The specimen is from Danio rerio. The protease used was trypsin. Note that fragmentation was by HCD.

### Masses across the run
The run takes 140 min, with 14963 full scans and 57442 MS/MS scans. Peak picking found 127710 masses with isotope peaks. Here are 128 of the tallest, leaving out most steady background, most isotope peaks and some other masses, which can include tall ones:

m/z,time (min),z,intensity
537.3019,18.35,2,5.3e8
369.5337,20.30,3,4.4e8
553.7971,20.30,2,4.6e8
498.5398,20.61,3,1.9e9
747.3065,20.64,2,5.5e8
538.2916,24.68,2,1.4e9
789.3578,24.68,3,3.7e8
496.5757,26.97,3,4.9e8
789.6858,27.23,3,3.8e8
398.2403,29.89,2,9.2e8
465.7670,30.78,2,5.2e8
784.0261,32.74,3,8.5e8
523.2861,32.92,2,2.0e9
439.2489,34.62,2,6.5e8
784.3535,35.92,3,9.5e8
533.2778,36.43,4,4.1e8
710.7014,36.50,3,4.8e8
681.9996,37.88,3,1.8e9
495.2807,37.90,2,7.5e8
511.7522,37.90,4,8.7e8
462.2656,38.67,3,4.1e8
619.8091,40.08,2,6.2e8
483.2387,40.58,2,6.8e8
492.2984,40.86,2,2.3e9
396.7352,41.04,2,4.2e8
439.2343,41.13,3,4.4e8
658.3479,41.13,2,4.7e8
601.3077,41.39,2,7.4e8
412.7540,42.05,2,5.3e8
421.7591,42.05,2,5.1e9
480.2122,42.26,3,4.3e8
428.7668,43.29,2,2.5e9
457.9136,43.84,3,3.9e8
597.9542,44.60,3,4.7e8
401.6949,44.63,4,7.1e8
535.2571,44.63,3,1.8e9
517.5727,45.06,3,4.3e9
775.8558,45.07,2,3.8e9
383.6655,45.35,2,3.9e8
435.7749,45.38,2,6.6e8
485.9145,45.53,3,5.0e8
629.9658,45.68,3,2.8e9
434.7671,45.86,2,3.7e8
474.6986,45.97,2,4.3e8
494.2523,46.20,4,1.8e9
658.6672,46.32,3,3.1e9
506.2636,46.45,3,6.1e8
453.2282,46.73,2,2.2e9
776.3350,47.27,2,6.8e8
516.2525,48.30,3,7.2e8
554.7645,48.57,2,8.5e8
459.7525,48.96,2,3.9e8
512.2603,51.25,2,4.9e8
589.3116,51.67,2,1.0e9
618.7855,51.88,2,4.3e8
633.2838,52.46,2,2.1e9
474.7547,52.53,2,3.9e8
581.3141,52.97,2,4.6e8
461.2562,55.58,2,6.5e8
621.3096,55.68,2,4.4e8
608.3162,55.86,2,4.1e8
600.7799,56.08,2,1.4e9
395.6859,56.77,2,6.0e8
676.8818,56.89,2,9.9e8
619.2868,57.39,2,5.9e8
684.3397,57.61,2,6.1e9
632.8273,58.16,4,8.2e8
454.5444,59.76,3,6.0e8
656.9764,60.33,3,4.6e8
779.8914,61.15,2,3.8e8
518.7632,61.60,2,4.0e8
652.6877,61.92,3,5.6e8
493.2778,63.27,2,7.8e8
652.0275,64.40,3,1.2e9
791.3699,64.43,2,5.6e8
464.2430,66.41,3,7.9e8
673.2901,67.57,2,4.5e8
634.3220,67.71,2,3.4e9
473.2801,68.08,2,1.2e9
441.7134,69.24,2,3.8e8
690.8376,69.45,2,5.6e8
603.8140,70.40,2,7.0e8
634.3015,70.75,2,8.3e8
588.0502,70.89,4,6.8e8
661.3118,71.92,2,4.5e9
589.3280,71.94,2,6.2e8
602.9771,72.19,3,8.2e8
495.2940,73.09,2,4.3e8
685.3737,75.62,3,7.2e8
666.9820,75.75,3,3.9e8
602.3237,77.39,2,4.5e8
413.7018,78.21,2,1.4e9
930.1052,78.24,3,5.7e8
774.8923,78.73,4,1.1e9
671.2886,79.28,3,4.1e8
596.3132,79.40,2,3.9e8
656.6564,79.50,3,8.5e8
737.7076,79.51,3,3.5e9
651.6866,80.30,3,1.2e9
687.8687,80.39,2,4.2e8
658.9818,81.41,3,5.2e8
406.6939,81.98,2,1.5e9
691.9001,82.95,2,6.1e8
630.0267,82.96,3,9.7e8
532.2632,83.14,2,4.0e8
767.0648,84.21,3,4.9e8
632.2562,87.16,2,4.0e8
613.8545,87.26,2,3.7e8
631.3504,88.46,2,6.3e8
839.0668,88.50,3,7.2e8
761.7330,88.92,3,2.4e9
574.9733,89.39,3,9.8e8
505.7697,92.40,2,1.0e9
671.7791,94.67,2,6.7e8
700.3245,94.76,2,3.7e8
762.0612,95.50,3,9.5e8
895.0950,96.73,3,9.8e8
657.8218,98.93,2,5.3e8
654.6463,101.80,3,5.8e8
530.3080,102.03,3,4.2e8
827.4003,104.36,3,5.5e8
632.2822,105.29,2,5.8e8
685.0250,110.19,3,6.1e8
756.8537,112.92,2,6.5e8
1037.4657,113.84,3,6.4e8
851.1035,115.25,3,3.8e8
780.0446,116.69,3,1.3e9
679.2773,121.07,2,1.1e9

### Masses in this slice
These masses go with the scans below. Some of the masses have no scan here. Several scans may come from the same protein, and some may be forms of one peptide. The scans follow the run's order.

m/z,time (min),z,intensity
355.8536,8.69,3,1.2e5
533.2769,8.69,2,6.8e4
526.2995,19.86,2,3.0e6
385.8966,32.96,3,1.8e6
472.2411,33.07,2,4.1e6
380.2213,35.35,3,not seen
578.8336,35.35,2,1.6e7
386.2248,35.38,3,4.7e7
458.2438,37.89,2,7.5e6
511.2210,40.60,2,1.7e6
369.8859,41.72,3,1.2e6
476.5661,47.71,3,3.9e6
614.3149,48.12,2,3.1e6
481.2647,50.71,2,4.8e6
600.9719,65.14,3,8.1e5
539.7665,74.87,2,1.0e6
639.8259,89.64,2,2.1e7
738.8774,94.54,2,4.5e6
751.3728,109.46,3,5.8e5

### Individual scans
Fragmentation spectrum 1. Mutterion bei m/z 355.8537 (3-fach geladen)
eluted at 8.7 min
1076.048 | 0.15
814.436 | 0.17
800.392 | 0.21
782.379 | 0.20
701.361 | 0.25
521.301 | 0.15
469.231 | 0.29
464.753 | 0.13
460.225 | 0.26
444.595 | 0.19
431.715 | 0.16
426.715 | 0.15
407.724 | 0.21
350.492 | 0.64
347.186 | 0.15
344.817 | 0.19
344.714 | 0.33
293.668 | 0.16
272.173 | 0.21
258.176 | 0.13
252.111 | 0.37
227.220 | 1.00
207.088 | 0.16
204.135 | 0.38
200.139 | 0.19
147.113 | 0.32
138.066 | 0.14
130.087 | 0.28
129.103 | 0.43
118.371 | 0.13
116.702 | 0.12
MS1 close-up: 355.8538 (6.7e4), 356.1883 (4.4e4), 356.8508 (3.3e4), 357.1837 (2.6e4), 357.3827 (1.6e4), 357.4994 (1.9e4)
Annotation:
* 129.10 = y1-18
* 130.09 = y1-17
* 147.11 = y1
* 204.14 = y2
* 252.11 = b2
* 293.67 = y5(2+)
* 347.19 = b3-18
* 407.72 = y7(2+)
* 431.72 = b7(2+)
* 460.23 = b8(2+)
* 464.75 = y8(2+)
* 701.36 = y6
* 814.44 = y7
Sequence: HNIDRPEGK
Confidence: high

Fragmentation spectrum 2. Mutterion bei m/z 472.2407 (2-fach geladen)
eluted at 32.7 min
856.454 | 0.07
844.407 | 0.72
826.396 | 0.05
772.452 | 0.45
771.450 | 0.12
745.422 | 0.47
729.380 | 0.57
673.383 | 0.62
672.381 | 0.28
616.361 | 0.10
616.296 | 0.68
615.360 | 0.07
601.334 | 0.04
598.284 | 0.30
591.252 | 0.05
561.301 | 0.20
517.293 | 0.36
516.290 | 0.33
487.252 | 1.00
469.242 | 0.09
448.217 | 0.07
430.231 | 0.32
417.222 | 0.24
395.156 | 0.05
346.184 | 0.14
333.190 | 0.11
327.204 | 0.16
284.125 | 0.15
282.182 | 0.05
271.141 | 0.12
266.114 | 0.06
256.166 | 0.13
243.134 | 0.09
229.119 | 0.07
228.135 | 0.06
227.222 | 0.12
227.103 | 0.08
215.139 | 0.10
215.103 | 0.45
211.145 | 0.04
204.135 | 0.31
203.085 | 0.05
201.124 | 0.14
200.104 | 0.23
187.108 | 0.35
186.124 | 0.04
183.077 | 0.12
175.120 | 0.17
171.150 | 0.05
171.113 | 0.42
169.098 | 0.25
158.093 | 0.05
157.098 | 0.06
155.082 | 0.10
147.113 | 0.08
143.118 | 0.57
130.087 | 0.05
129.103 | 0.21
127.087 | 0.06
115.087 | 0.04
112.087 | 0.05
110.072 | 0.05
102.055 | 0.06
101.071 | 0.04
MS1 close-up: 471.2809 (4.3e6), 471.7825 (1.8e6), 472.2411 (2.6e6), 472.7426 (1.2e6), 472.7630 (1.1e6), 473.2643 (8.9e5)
Annotation:
* 102.06 = imm E
* 129.10 = y1-18
* 130.09 = y1-17
* 147.11 = y1
* 186.12 = y2-18
* 187.11 = a2
* 204.14 = y2
* 215.10 = b2
* 266.11 = int EGP-18
* 284.13 = int EGP
* 430.23 = y4
* 469.24 = y5-18
* 487.25 = y5
* 598.28 = y6-18
* 616.30 = y6
* 729.38 = y7
* 826.40 = y8-18
* 844.41 = y8
Sequence: VDIEGPEGK
Confidence: high
Likely co-fragmented peptide: AVVGVVAGGGR, charge 2, m/z 471.28; its peaks: b2 171.11, y1 175.12, b4 327.20, y4 346.18, y5 417.22, y6 516.29, y7 615.36, y8 672.38, y9 771.45

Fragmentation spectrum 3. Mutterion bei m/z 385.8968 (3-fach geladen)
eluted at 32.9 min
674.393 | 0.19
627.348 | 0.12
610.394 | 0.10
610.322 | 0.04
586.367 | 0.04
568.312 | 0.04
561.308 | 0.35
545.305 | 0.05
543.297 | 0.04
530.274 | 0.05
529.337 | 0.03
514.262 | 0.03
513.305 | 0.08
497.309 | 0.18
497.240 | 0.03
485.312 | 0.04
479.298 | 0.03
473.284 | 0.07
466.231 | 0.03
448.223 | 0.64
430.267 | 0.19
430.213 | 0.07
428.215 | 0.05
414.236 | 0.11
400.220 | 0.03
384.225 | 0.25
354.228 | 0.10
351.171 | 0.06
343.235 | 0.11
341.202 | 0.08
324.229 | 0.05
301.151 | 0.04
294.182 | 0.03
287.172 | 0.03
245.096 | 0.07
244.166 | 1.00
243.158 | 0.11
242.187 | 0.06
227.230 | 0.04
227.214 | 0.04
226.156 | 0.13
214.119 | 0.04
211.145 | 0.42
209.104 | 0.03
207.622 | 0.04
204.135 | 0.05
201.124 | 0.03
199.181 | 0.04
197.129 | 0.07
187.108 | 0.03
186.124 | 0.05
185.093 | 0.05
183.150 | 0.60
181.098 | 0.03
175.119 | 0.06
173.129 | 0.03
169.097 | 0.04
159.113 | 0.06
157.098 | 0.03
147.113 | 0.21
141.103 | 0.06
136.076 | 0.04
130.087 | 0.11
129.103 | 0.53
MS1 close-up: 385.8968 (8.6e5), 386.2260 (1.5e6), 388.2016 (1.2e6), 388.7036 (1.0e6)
Annotation:
* 129.10 = y1-18
* 130.09 = y1-17
* 141.10 = b3-18(2+)
* 147.11 = y1
* 207.62 = b4(2+)
* 226.16 = y2-18
* 242.19 = b2
* 244.17 = y2
* 301.15 = int KGD
* 343.24 = y3
* 400.22 = int KGDV
* 414.24 = b4
* 428.22 = int DVNV
* 430.27 = y4
* 485.31 = a5
* 513.31 = b5
* 529.34 = y5
* 610.32 = b6-17
* 627.35 = b6
Sequence: LKGDVNVSVPK
Confidence: high

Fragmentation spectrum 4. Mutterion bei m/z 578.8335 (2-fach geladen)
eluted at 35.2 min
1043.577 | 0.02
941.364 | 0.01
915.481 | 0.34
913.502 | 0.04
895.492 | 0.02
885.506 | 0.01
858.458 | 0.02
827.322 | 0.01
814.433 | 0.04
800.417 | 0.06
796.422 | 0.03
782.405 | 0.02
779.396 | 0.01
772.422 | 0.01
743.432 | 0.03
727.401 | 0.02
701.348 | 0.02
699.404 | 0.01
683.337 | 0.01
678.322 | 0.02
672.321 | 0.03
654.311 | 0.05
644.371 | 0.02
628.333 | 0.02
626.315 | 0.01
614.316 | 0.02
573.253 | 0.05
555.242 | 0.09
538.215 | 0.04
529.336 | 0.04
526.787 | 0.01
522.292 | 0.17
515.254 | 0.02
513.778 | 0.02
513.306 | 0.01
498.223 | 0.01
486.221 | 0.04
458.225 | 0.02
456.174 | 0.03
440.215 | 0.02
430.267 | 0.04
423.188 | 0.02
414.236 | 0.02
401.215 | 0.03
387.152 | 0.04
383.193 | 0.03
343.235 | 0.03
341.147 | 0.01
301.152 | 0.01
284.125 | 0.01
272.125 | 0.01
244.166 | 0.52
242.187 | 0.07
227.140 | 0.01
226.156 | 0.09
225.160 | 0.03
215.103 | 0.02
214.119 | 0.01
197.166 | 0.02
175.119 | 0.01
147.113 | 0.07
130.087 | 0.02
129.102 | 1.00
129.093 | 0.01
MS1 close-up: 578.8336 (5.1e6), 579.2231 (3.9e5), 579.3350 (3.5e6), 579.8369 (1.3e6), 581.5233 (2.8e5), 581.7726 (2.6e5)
Annotation:
* 129.10 = y1-18
* 130.09 = y1-17
* 147.11 = y1
* 215.10 = int DV
* 225.16 = b2-17
* 226.16 = y2-18
* 227.14 = y2-17
* 242.19 = b2
* 244.17 = y2
* 272.13 = int GDV
* 301.15 = int KGD
* 343.24 = y3
* 387.15 = int GDVD
* 414.24 = b4
* 430.27 = y4
* 513.31 = b5
* 513.78 = y10-17(2+)
* 522.29 = y10(2+)
* 529.34 = y5
* 628.33 = b6
* 699.40 = a7
* 727.40 = b7
* 743.43 = y7
* 796.42 = b8-18
* 814.43 = b8
* 858.46 = y8
* 885.51 = a9
* 895.49 = b9-18
* 913.50 = b9
* 915.48 = y9
* 1043.58 = y10
Sequence: LKGDVDVSVPK
Confidence: high

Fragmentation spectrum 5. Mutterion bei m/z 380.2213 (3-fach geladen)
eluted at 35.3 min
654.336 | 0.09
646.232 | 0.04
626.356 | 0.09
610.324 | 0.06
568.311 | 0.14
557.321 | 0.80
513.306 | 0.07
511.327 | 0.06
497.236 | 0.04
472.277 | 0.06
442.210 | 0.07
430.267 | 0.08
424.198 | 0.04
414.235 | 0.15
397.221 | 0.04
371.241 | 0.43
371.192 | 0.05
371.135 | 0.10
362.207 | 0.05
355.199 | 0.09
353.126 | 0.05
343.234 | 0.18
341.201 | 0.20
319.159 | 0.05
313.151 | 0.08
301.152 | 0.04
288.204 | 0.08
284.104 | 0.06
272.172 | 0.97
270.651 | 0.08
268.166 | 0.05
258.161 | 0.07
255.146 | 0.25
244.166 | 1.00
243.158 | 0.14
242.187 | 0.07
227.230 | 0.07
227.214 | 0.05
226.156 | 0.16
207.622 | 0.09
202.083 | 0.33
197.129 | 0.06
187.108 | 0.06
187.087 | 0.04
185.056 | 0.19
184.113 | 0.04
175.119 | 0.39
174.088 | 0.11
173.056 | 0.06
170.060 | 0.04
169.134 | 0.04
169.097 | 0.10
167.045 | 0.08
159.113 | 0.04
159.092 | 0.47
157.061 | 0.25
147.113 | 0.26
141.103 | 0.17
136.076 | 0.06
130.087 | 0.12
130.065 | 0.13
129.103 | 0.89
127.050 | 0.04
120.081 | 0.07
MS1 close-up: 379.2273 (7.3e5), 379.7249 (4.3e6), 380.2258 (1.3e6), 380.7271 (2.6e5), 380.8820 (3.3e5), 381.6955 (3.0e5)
Compared with scan 4, this peptide measures about 18.01 Da lighter. Recurring here: scan 4's b2, b4, b5, y1, y2, y3 and y4. Shifted by that mass: scan 4's b6 to 610.32.
Annotation:
* 129.10 = y1-18
* 130.09 = y1-17
* 141.10 = b3-18(2+)
* 147.11 = y1
* 207.62 = b4(2+)
* 226.16 = y2-18
* 242.19 = b2
* 244.17 = y2
* 301.15 = int KGD
* 343.23 = y3
* 355.20 = b7(2+)
* 414.24 = b4
* 430.27 = y4
* 511.33 = y5-18
* 513.31 = b5
* 610.32 = b6
* 626.36 = y6
Sequence: LKGDVD(-18.01)VSVPK
Confidence: fairly high

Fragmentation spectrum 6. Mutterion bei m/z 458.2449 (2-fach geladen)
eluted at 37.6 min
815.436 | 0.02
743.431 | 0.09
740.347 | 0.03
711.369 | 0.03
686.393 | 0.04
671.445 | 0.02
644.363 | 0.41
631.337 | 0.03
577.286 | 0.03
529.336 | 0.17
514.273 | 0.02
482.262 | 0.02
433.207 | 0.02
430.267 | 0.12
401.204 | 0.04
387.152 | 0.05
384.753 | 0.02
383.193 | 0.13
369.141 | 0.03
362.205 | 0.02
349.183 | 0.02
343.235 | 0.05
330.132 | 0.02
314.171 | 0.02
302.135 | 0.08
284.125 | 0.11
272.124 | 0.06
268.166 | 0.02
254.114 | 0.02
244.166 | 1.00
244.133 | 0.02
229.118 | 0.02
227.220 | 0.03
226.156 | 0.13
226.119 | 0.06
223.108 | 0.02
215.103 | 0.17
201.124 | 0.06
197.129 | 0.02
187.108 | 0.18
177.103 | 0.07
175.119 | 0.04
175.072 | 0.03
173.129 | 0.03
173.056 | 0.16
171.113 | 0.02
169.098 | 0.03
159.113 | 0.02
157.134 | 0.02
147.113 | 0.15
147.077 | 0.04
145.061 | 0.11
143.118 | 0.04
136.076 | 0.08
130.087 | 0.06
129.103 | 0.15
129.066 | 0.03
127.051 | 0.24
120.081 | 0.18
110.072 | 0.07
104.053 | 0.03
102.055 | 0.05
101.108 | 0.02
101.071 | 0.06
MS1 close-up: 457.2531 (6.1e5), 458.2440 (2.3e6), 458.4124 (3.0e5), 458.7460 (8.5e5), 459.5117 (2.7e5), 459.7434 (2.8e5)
Compared with scan 4, this peptide measures about 241.18 Da lighter. The peaks in common include scan 4's y1, y2, y3, y4, y5 and y7. Shifted by that mass: scan 4's b4 to 173.06 (b2 here), b5 to 272.12 (b3 here), b6 to 387.15 (b4 here).
Annotation:
* 101.11 = imm K
* 129.10 = y1-18
* 130.09 = y1-17
* 145.06 = a2
* 147.11 = y1
* 159.11 = int VS-28
* 169.10 = int VS-18
* 173.06 = b2
* 187.11 = int VS
* 197.13 = int VP
* 215.10 = int DV
* 226.16 = y2-18
* 244.17 = y2
* 254.11 = b3-18
* 272.12 = b3
* 284.13 = int DVS-18
* 302.14 = int DVS
* 314.17 = y6-17(2+)
* 330.13 = int DVD
* 343.24 = y3
* 369.14 = b4-18
* 387.15 = b4
* 401.20 = int VDVS
* 430.27 = y4
* 529.34 = y5
* 644.36 = y6
* 743.43 = y7
Sequence: GDVDVSVPK
Confidence: high

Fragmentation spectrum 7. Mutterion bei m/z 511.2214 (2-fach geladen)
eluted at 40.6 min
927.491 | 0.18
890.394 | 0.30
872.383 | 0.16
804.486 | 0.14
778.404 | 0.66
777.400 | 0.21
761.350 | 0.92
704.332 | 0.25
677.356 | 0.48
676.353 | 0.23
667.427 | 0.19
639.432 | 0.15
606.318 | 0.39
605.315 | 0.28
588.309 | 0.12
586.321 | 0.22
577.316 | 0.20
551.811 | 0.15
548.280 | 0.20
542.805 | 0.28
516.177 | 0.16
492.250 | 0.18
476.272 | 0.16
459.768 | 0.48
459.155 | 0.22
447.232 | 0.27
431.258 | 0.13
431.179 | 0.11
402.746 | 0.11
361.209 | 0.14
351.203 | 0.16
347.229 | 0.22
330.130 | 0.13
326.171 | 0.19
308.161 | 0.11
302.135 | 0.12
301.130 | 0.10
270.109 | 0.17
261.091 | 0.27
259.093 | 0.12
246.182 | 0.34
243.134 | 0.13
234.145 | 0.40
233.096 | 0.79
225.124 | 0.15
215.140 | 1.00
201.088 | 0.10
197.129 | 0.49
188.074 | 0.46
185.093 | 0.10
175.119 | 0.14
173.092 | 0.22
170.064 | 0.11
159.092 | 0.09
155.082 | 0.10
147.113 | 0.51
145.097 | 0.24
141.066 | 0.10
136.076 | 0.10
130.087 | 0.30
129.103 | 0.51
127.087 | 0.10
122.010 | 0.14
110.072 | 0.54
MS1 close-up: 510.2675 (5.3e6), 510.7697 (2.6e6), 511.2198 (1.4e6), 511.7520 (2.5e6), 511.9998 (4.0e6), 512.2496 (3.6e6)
Annotation:
* 129.10 = y1-18
* 130.09 = y1-17
* 147.11 = y1
* 233.10 = a2
* 246.18 = y2
* 261.09 = b2
* 270.11 = int GPD
* 361.21 = y3
* 459.16 = int PDMD
* 492.25 = y4
* 704.33 = y6
* 761.35 = y7
* 872.38 = y8-18
* 890.39 = y8
Sequence: MEGPDMDVK
Confidence: high
Likely co-fragmented peptide: ELTAEELSK, charge 2, m/z 510.27; its peaks: y2 234.15, b2 243.13, y3 347.23, y4 476.27, y5 605.32, y6 676.35, y7 777.40

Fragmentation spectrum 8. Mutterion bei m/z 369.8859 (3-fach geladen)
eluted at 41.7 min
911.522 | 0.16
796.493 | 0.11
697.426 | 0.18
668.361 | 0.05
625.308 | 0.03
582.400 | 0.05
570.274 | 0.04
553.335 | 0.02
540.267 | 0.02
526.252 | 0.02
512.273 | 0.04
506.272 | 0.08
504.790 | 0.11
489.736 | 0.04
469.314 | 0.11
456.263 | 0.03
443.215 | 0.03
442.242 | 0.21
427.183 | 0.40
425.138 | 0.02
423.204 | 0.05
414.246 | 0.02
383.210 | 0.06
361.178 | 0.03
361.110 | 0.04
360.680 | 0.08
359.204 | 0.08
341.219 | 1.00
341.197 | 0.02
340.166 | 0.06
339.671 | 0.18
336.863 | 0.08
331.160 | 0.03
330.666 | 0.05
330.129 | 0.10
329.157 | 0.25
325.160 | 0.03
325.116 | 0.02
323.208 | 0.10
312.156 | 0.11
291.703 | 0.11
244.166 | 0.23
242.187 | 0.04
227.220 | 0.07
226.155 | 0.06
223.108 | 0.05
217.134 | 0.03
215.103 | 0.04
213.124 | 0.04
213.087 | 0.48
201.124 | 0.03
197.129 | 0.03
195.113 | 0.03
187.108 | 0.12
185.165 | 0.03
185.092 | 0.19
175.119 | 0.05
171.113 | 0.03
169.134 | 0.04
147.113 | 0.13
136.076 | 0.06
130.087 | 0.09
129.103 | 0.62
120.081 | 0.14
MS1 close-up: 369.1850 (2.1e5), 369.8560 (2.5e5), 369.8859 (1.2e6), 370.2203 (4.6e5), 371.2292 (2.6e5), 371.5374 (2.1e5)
Annotation:
* 129.10 = y1-18
* 130.09 = y1-17
* 147.11 = y1
* 169.13 = a2
* 171.11 = y3(2+)
* 197.13 = b2
* 226.16 = y2-18
* 244.17 = y2
* 291.70 = y5(2+)
* 312.16 = b3
* 323.21 = y3-18
* 330.13 = int DVD
* 336.86 = y9(3+)
* 341.22 = y3
* 427.18 = int PDVD
* 443.22 = int DVDI
* 456.26 = y8(2+)
* 469.31 = y4
* 504.79 = y9(2+)
* 526.25 = b5
* 540.27 = int PDVDI
* 582.40 = y5
* 668.36 = int PDVDIK
* 697.43 = y6
* 796.49 = y7
* 911.52 = y8
Sequence: VPDVDIKPPK
Confidence: high

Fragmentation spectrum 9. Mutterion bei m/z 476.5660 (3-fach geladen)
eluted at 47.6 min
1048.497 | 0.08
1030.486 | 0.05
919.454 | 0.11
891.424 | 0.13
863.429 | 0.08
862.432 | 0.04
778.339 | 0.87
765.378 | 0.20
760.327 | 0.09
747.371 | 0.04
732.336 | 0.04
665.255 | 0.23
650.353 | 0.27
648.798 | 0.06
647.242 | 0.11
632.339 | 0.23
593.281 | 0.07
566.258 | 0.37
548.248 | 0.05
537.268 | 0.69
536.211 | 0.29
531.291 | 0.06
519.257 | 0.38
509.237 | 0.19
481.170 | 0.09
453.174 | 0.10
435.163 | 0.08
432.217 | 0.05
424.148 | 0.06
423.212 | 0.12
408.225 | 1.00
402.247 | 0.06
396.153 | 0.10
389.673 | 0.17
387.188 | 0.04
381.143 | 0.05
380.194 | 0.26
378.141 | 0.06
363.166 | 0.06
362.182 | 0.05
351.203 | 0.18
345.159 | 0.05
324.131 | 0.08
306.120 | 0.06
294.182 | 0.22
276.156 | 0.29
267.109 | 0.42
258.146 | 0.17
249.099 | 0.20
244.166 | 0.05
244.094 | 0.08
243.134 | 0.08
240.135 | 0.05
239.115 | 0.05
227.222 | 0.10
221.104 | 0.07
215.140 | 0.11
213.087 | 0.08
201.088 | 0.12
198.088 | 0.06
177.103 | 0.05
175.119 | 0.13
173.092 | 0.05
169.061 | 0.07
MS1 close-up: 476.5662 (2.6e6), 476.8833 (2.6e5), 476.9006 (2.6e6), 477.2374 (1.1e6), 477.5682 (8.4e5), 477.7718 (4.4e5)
Annotation:
* 213.09 = int PD
* 215.14 = a2
* 239.12 = int EH-28
* 243.13 = b2
* 244.09 = int EGG
* 249.10 = int EH-18
* 267.11 = int EH
* 294.18 = y2
* 306.12 = int HEG-18
* 324.13 = int HEG
* 351.20 = y3
* 362.18 = b3-18
* 378.14 = int EHE-18
* 380.19 = b3
* 389.67 = b7(2+)
* 396.15 = int EHE
* 408.23 = y4
* 453.17 = int EHEG
* 509.24 = b4
* 519.26 = y5-18
* 537.27 = y5
* 548.25 = b5-18
* 566.26 = b5
* 593.28 = y11(2+)
* 632.34 = y6-18
* 648.80 = y12-18(2+)
* 650.35 = y6
* 747.37 = y7-18
* 760.33 = b7-18
* 765.38 = y7
* 778.34 = b7
* 862.43 = y8
* 863.43 = a8
* 891.42 = b8
* 919.45 = y9
* 1030.49 = y10-18
* 1048.50 = y10
Sequence: IEHEGPDLEGGFK
Confidence: high

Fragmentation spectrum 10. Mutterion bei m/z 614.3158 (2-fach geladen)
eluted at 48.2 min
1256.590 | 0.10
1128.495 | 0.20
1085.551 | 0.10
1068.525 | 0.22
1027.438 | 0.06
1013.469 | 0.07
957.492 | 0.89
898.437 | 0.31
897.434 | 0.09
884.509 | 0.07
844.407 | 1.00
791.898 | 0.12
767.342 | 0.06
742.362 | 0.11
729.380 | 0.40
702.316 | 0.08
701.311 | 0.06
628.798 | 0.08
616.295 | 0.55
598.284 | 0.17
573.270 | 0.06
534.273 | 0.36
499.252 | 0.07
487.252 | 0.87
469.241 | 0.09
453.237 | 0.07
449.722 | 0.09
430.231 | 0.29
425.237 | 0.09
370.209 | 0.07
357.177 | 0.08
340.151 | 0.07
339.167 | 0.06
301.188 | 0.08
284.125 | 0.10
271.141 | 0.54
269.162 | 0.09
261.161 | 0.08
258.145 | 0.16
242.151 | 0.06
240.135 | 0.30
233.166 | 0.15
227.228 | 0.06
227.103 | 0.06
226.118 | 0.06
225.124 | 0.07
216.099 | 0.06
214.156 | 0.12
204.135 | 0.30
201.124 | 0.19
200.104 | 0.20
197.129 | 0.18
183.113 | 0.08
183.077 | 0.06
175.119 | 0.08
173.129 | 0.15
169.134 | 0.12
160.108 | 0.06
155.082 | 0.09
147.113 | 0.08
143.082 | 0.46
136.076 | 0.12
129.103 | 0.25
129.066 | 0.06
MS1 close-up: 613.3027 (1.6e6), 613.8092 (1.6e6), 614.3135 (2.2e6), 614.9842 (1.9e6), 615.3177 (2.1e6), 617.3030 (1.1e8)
Annotation:
* 129.10 = y1-18
* 143.08 = b2
* 147.11 = y1
* 155.08 = int GP
* 200.10 = int AQ
* 204.14 = y2
* 214.16 = int QL-28
* 227.10 = int PE
* 242.15 = int QL
* 271.14 = b3
* 284.13 = int EGP
* 357.18 = int QLD
* 430.23 = y4
* 469.24 = y5-18
* 487.25 = y5
* 499.25 = b5
* 534.27 = y10-18(2+)
* 598.28 = y6-18
* 616.30 = y6
* 729.38 = y7
* 844.41 = y8
* 957.49 = y9
* 1068.53 = y10-17
* 1085.55 = y10
Sequence: AAQLDIEGPEGK
Confidence: high
Likely co-fragmented peptide: IFVGGIKDDTEENHLR, charge 3, m/z 614.98; its peaks: y1 175.12, b2 261.16, y7 898.44, y8 1013.47, y9 1128.50, y10 1256.59

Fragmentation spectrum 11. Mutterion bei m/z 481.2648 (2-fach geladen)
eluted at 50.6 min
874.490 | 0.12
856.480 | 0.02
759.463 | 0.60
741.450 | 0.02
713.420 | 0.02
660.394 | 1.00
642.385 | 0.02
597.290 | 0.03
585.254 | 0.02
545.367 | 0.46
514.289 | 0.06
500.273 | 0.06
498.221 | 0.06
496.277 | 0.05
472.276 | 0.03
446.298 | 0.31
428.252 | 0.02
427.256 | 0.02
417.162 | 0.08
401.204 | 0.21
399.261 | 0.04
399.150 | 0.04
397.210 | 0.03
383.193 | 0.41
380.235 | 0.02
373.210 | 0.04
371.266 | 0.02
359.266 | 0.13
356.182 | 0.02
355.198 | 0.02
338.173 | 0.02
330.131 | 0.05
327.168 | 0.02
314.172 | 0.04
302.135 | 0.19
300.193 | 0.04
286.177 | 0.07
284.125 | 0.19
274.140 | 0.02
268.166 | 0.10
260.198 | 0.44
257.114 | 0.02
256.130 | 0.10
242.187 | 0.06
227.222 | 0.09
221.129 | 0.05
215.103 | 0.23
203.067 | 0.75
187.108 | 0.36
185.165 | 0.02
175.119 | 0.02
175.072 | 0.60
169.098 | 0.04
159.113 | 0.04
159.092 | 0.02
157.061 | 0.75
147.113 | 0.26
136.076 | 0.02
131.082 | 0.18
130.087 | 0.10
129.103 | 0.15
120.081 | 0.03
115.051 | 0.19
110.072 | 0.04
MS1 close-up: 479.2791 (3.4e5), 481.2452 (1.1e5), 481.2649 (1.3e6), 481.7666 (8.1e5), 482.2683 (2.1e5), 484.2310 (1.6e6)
Annotation:
* 129.10 = y1-18
* 130.09 = y1-17
* 147.11 = y1
* 159.11 = int VS-28
* 169.10 = int VS-18
* 175.07 = a2
* 187.11 = int VS
* 203.07 = b2
* 215.10 = int DV
* 242.19 = y2-18
* 260.20 = y2
* 268.17 = int VSV-18
* 274.14 = a3
* 284.13 = b3-18
* 286.18 = int VSV
* 300.19 = int SVL
* 302.14 = b3
* 314.17 = int VDV
* 330.13 = int DVD
* 359.27 = y3
* 380.24 = y7(2+)
* 399.15 = b4-18
* 399.26 = int VSVL
* 401.20 = int VDVS
* 417.16 = b4
* 446.30 = y4
* 498.22 = b5-18
* 545.37 = y5
* 585.25 = b6-18
* 642.39 = y6-18
* 660.39 = y6
* 741.45 = y7-18
* 759.46 = y7
* 856.48 = y8-18
* 874.49 = y8
Sequence: SDVDVSVLK
Confidence: high

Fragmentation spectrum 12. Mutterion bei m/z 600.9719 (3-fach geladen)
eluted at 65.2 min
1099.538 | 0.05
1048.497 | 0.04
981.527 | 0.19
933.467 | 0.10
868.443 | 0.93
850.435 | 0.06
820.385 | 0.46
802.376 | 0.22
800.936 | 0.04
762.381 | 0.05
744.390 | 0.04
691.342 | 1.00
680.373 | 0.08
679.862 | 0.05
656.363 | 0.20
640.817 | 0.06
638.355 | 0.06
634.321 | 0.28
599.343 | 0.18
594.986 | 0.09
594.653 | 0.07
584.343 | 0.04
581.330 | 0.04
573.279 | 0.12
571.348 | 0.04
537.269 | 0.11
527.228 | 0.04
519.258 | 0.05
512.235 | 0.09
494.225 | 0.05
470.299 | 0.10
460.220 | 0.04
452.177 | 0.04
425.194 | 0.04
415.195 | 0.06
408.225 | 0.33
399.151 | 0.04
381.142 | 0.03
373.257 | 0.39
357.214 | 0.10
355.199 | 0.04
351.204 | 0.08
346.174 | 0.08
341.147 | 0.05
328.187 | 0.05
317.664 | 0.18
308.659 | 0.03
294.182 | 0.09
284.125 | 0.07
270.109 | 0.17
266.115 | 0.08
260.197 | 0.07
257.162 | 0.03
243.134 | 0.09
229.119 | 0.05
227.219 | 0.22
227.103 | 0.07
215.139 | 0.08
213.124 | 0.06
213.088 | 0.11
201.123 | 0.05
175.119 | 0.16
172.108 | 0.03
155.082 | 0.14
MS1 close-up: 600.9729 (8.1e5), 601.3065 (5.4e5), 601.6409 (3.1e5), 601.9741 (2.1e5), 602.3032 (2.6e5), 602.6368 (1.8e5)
Annotation:
* 155.08 = int GP
* 201.12 = int VE-28
* 213.09 = int PD
* 215.14 = int EL-28
* 227.10 = int PE
* 229.12 = int VE
* 243.13 = int EL
* 266.12 = int EGP-18
* 270.11 = int GPD
* 284.13 = int EGP
* 294.18 = y2
* 308.66 = y6-18(2+)
* 317.66 = y6(2+)
* 341.15 = int GPEG
* 346.17 = y7(2+)
* 351.20 = y3
* 357.21 = b3
* 399.15 = int EGPD
* 408.23 = y4
* 470.30 = b4
* 512.24 = int PDIEG
* 519.26 = y5-18
* 537.27 = y5
* 571.35 = a5
* 573.28 = y11(2+)
* 581.33 = b5-18
* 599.34 = b5
* 634.32 = y6
* 638.36 = b6-18
* 656.36 = b6
* 691.34 = y7
* 802.38 = y8-18
* 820.39 = y8
* 850.44 = b8-18
* 868.44 = b8
* 933.47 = y9
* 981.53 = b9
* 1048.50 = y10
Sequence: KVELEGPDIEGPEGGFK
Confidence: high

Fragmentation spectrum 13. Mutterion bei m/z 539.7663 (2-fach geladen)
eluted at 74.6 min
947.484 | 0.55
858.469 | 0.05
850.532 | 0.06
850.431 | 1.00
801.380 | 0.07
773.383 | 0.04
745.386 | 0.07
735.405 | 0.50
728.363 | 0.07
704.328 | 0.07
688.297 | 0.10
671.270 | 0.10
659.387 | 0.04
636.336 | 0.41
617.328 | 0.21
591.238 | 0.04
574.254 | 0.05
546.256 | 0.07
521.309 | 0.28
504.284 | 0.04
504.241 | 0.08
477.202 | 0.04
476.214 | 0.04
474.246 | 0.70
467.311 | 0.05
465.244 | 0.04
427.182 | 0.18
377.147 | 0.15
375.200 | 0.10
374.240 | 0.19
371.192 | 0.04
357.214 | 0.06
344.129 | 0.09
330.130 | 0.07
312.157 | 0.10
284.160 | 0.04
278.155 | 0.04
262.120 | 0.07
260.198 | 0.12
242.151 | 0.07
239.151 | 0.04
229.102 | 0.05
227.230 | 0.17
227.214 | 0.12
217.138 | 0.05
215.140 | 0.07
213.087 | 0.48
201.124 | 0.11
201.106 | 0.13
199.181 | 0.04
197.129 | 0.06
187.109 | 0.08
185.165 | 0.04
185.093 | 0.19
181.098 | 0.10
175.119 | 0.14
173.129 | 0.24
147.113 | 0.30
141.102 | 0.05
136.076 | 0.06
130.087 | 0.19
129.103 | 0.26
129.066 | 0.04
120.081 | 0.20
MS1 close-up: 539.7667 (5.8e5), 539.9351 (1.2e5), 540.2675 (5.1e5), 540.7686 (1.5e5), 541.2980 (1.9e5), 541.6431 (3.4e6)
Annotation:
* 120.08 = imm F
* 129.10 = y1-18
* 130.09 = y1-17
* 147.11 = y1
* 185.09 = int PD-28
* 201.11 = a2
* 213.09 = int PD
* 229.10 = b2
* 260.20 = y2
* 262.12 = int FN
* 312.16 = int PDV
* 330.13 = int DVD
* 344.13 = b3
* 357.21 = y3-17
* 374.24 = y3
* 375.20 = int FNL
* 377.15 = int DFN
* 427.18 = int PDVD
* 465.24 = y8-18(2+)
* 474.25 = y8(2+)
* 476.21 = int VDFN
* 477.20 = int DVDF
* 504.28 = y4-17
* 521.31 = y4
* 574.25 = int PDVDF
* 636.34 = y5
* 688.30 = int PDVDFN
* 735.41 = y6
* 850.43 = y7
* 947.48 = y8
Sequence: MPDVDFNLK
Confidence: low
Close rivals: MPDVDFNIK (low)
Leucine and isoleucine cannot be told apart here.

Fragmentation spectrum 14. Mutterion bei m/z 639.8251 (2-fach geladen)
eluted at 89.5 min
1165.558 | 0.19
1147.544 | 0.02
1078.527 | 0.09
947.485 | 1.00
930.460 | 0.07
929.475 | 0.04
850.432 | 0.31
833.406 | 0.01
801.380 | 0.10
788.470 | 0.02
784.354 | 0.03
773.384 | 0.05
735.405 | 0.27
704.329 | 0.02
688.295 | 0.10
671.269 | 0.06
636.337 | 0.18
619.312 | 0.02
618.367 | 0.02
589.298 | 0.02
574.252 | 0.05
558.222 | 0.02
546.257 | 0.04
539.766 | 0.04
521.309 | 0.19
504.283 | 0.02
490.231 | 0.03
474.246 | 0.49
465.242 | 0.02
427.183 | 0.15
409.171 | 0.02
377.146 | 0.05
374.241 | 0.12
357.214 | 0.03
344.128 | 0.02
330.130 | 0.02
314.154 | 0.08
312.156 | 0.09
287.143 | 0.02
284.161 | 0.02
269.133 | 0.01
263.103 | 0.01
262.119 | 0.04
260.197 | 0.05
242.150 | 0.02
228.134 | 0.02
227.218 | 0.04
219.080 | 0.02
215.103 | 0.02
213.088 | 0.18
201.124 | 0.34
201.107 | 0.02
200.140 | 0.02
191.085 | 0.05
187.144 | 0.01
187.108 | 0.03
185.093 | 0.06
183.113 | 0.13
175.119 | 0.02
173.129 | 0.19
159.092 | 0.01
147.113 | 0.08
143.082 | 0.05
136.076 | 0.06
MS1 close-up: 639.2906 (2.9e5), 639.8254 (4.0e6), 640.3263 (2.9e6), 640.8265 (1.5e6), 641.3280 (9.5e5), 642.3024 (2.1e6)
Annotation:
* 147.11 = y1
* 173.13 = a2
* 183.11 = b2-18
* 185.09 = int PD-28
* 187.11 = int DV-28
* 191.09 = int SM-28
* 200.14 = int NL-28
* 201.12 = b2
* 213.09 = int PD
* 215.10 = int DV
* 219.08 = int SM
* 228.13 = int NL
* 260.20 = y2
* 262.12 = int FN
* 263.10 = int DF
* 312.16 = int PDV
* 314.15 = b3-18
* 330.13 = int DVD
* 344.13 = int MPD
* 357.21 = y3-17
* 374.24 = y3
* 377.15 = int DFN
* 427.18 = int PDVD
* 465.24 = y8-18(2+)
* 474.25 = y8(2+)
* 490.23 = int DFNL
* 504.28 = y4-17
* 521.31 = y4
* 539.77 = y9(2+)
* 574.25 = int PDVDF
* 619.31 = y5-17
* 636.34 = y5
* 688.30 = int PDVDFN
* 735.41 = y6
* 833.41 = y7-17
* 850.43 = y7
* 929.48 = y8-18
* 930.46 = y8-17
* 947.49 = y8
* 1078.53 = y9
* 1147.54 = y10-18
* 1165.56 = y10
Sequence: ISMPDVDFNLK
Confidence: low
Close rivals: ISMPDVDFNIK (low)
Leucine and isoleucine cannot be told apart here.

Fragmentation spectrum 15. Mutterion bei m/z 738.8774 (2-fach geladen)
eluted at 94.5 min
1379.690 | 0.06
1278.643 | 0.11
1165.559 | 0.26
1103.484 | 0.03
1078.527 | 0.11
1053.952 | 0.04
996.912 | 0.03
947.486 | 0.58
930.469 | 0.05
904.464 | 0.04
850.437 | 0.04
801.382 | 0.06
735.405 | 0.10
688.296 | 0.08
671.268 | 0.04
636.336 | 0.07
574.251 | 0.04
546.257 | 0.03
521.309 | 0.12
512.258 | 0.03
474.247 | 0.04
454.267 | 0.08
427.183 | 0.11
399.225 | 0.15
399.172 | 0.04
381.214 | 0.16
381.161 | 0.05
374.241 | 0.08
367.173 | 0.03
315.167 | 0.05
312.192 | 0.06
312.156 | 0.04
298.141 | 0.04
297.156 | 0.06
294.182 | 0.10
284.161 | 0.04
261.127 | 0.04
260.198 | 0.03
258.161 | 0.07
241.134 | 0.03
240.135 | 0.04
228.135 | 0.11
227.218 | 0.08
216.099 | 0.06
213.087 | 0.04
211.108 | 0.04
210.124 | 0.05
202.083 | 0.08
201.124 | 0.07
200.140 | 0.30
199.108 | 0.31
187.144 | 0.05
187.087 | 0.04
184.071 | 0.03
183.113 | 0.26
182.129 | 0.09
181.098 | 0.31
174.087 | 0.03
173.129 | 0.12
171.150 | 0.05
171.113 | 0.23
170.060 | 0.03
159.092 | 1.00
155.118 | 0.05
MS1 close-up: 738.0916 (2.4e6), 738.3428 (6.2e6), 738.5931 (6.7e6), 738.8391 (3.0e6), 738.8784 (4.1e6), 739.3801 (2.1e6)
Annotation:
* 171.11 = a2
* 173.13 = int IS-28
* 181.10 = b2-18
* 183.11 = int IS-18
* 199.11 = b2
* 200.14 = int NL-28
* 201.12 = int IS
* 213.09 = int PD
* 228.14 = int NL
* 260.20 = y2
* 294.18 = b3-18
* 312.16 = int PDV
* 312.19 = b3
* 374.24 = y3
* 381.21 = b4-18
* 399.23 = b4
* 427.18 = int PDVD
* 474.25 = y8(2+)
* 512.26 = b5-18
* 521.31 = y4
* 574.25 = int PDVDF
* 636.34 = y5
* 688.30 = int PDVDFN
* 735.41 = y6
* 850.44 = y7
* 947.49 = y8
* 1078.53 = y9
* 1165.56 = y10
* 1278.64 = y11
* 1379.69 = y12
Sequence: PTISMPDVDFNLK
Confidence: high

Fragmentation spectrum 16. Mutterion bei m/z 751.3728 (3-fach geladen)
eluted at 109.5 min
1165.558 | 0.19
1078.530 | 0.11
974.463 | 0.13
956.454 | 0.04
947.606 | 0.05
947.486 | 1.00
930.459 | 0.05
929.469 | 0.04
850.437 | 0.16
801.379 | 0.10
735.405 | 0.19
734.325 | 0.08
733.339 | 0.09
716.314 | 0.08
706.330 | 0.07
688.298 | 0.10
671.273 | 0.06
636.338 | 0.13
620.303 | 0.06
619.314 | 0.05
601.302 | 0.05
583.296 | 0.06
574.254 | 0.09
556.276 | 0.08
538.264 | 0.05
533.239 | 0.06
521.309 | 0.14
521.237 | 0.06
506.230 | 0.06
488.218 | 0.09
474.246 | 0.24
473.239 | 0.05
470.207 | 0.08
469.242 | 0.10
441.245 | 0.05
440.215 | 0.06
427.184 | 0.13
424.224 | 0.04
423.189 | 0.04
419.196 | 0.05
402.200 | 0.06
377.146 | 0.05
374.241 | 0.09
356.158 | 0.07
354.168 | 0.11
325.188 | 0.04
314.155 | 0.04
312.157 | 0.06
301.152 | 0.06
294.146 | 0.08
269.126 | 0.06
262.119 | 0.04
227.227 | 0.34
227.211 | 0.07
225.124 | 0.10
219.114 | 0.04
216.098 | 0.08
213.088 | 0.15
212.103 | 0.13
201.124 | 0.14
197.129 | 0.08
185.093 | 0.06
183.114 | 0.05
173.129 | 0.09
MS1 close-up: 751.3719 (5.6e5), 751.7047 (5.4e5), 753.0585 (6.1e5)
Annotation:
* 173.13 = a2
* 183.11 = b2-18
* 185.09 = int PD-28
* 201.12 = b2
* 212.10 = int PN
* 213.09 = int PD
* 262.12 = int FN
* 269.13 = int GPN
* 312.16 = int PDV
* 314.16 = b3-18
* 325.19 = int PNI
* 356.16 = int SGPN
* 374.24 = y3
* 377.15 = int DFN
* 419.20 = b4
* 427.18 = int PDVD
* 474.25 = y8(2+)
* 488.22 = b5-18
* 506.23 = b5
* 521.31 = y4
* 574.25 = int PDVDF
* 601.30 = b6-18
* 619.31 = b6
* 636.34 = y5
* 688.30 = int PDVDFN
* 735.41 = y6
* 850.44 = y7
* 929.47 = y8-18
* 930.46 = y8-17
* 947.49 = y8
* 956.45 = b10-18
* 974.46 = b10
* 1078.53 = y9
* 1165.56 = y10
Sequence: LSMSSISGPNISMPDVDFNLK
Confidence: high

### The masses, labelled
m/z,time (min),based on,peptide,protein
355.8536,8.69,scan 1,HNIDRPEGK,ahnak
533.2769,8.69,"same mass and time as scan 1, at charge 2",HNIDRPEGK,ahnak
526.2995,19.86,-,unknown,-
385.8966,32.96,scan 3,LKGDVNVSVPK,ahnak
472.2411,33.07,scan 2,VDIEGPEGK,ahnak
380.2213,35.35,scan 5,LKGDVD(-18.01)VSVPK,ahnak
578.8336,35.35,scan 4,LKGDVDVSVPK,ahnak
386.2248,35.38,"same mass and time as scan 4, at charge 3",LKGDVDVSVPK,ahnak
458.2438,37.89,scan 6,GDVDVSVPK,ahnak
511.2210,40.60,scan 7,MEGPDMDVK,ahnak
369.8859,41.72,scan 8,VPDVDIKPPK,ahnak
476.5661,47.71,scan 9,IEHEGPDLEGGFK,ahnak
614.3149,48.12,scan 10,AAQLDIEGPEGK,ahnak
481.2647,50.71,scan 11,SDVDVSVLK,ahnak
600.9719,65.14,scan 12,KVELEGPDIEGPEGGFK,ahnak
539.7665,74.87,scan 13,MPDVDFNLK (I or L uncertain),ahnak
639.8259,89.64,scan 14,ISMPDVDFNLK (I or L uncertain),ahnak
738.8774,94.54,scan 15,PTISMPDVDFNLK,ahnak
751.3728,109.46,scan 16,LSMSSISGPNISMPDVDFNLK,ahnak

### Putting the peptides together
- Scans 1, 2, 3, 4, 5, 6, 7, 8, 9, 10, 11, 12, 13, 14, 15 and 16: 15 peptides of AHNAK nucleoprotein (ahnak, F1QZ50). These scans cover residues 865-873, 922-931, 972-980, 1011-1031, 1035-1045, 1055-1067, 1083-1091, 1108-1119, 1132-1144, 1175-1183, 1213-1223 and 1232-1248 of its 6417 residues.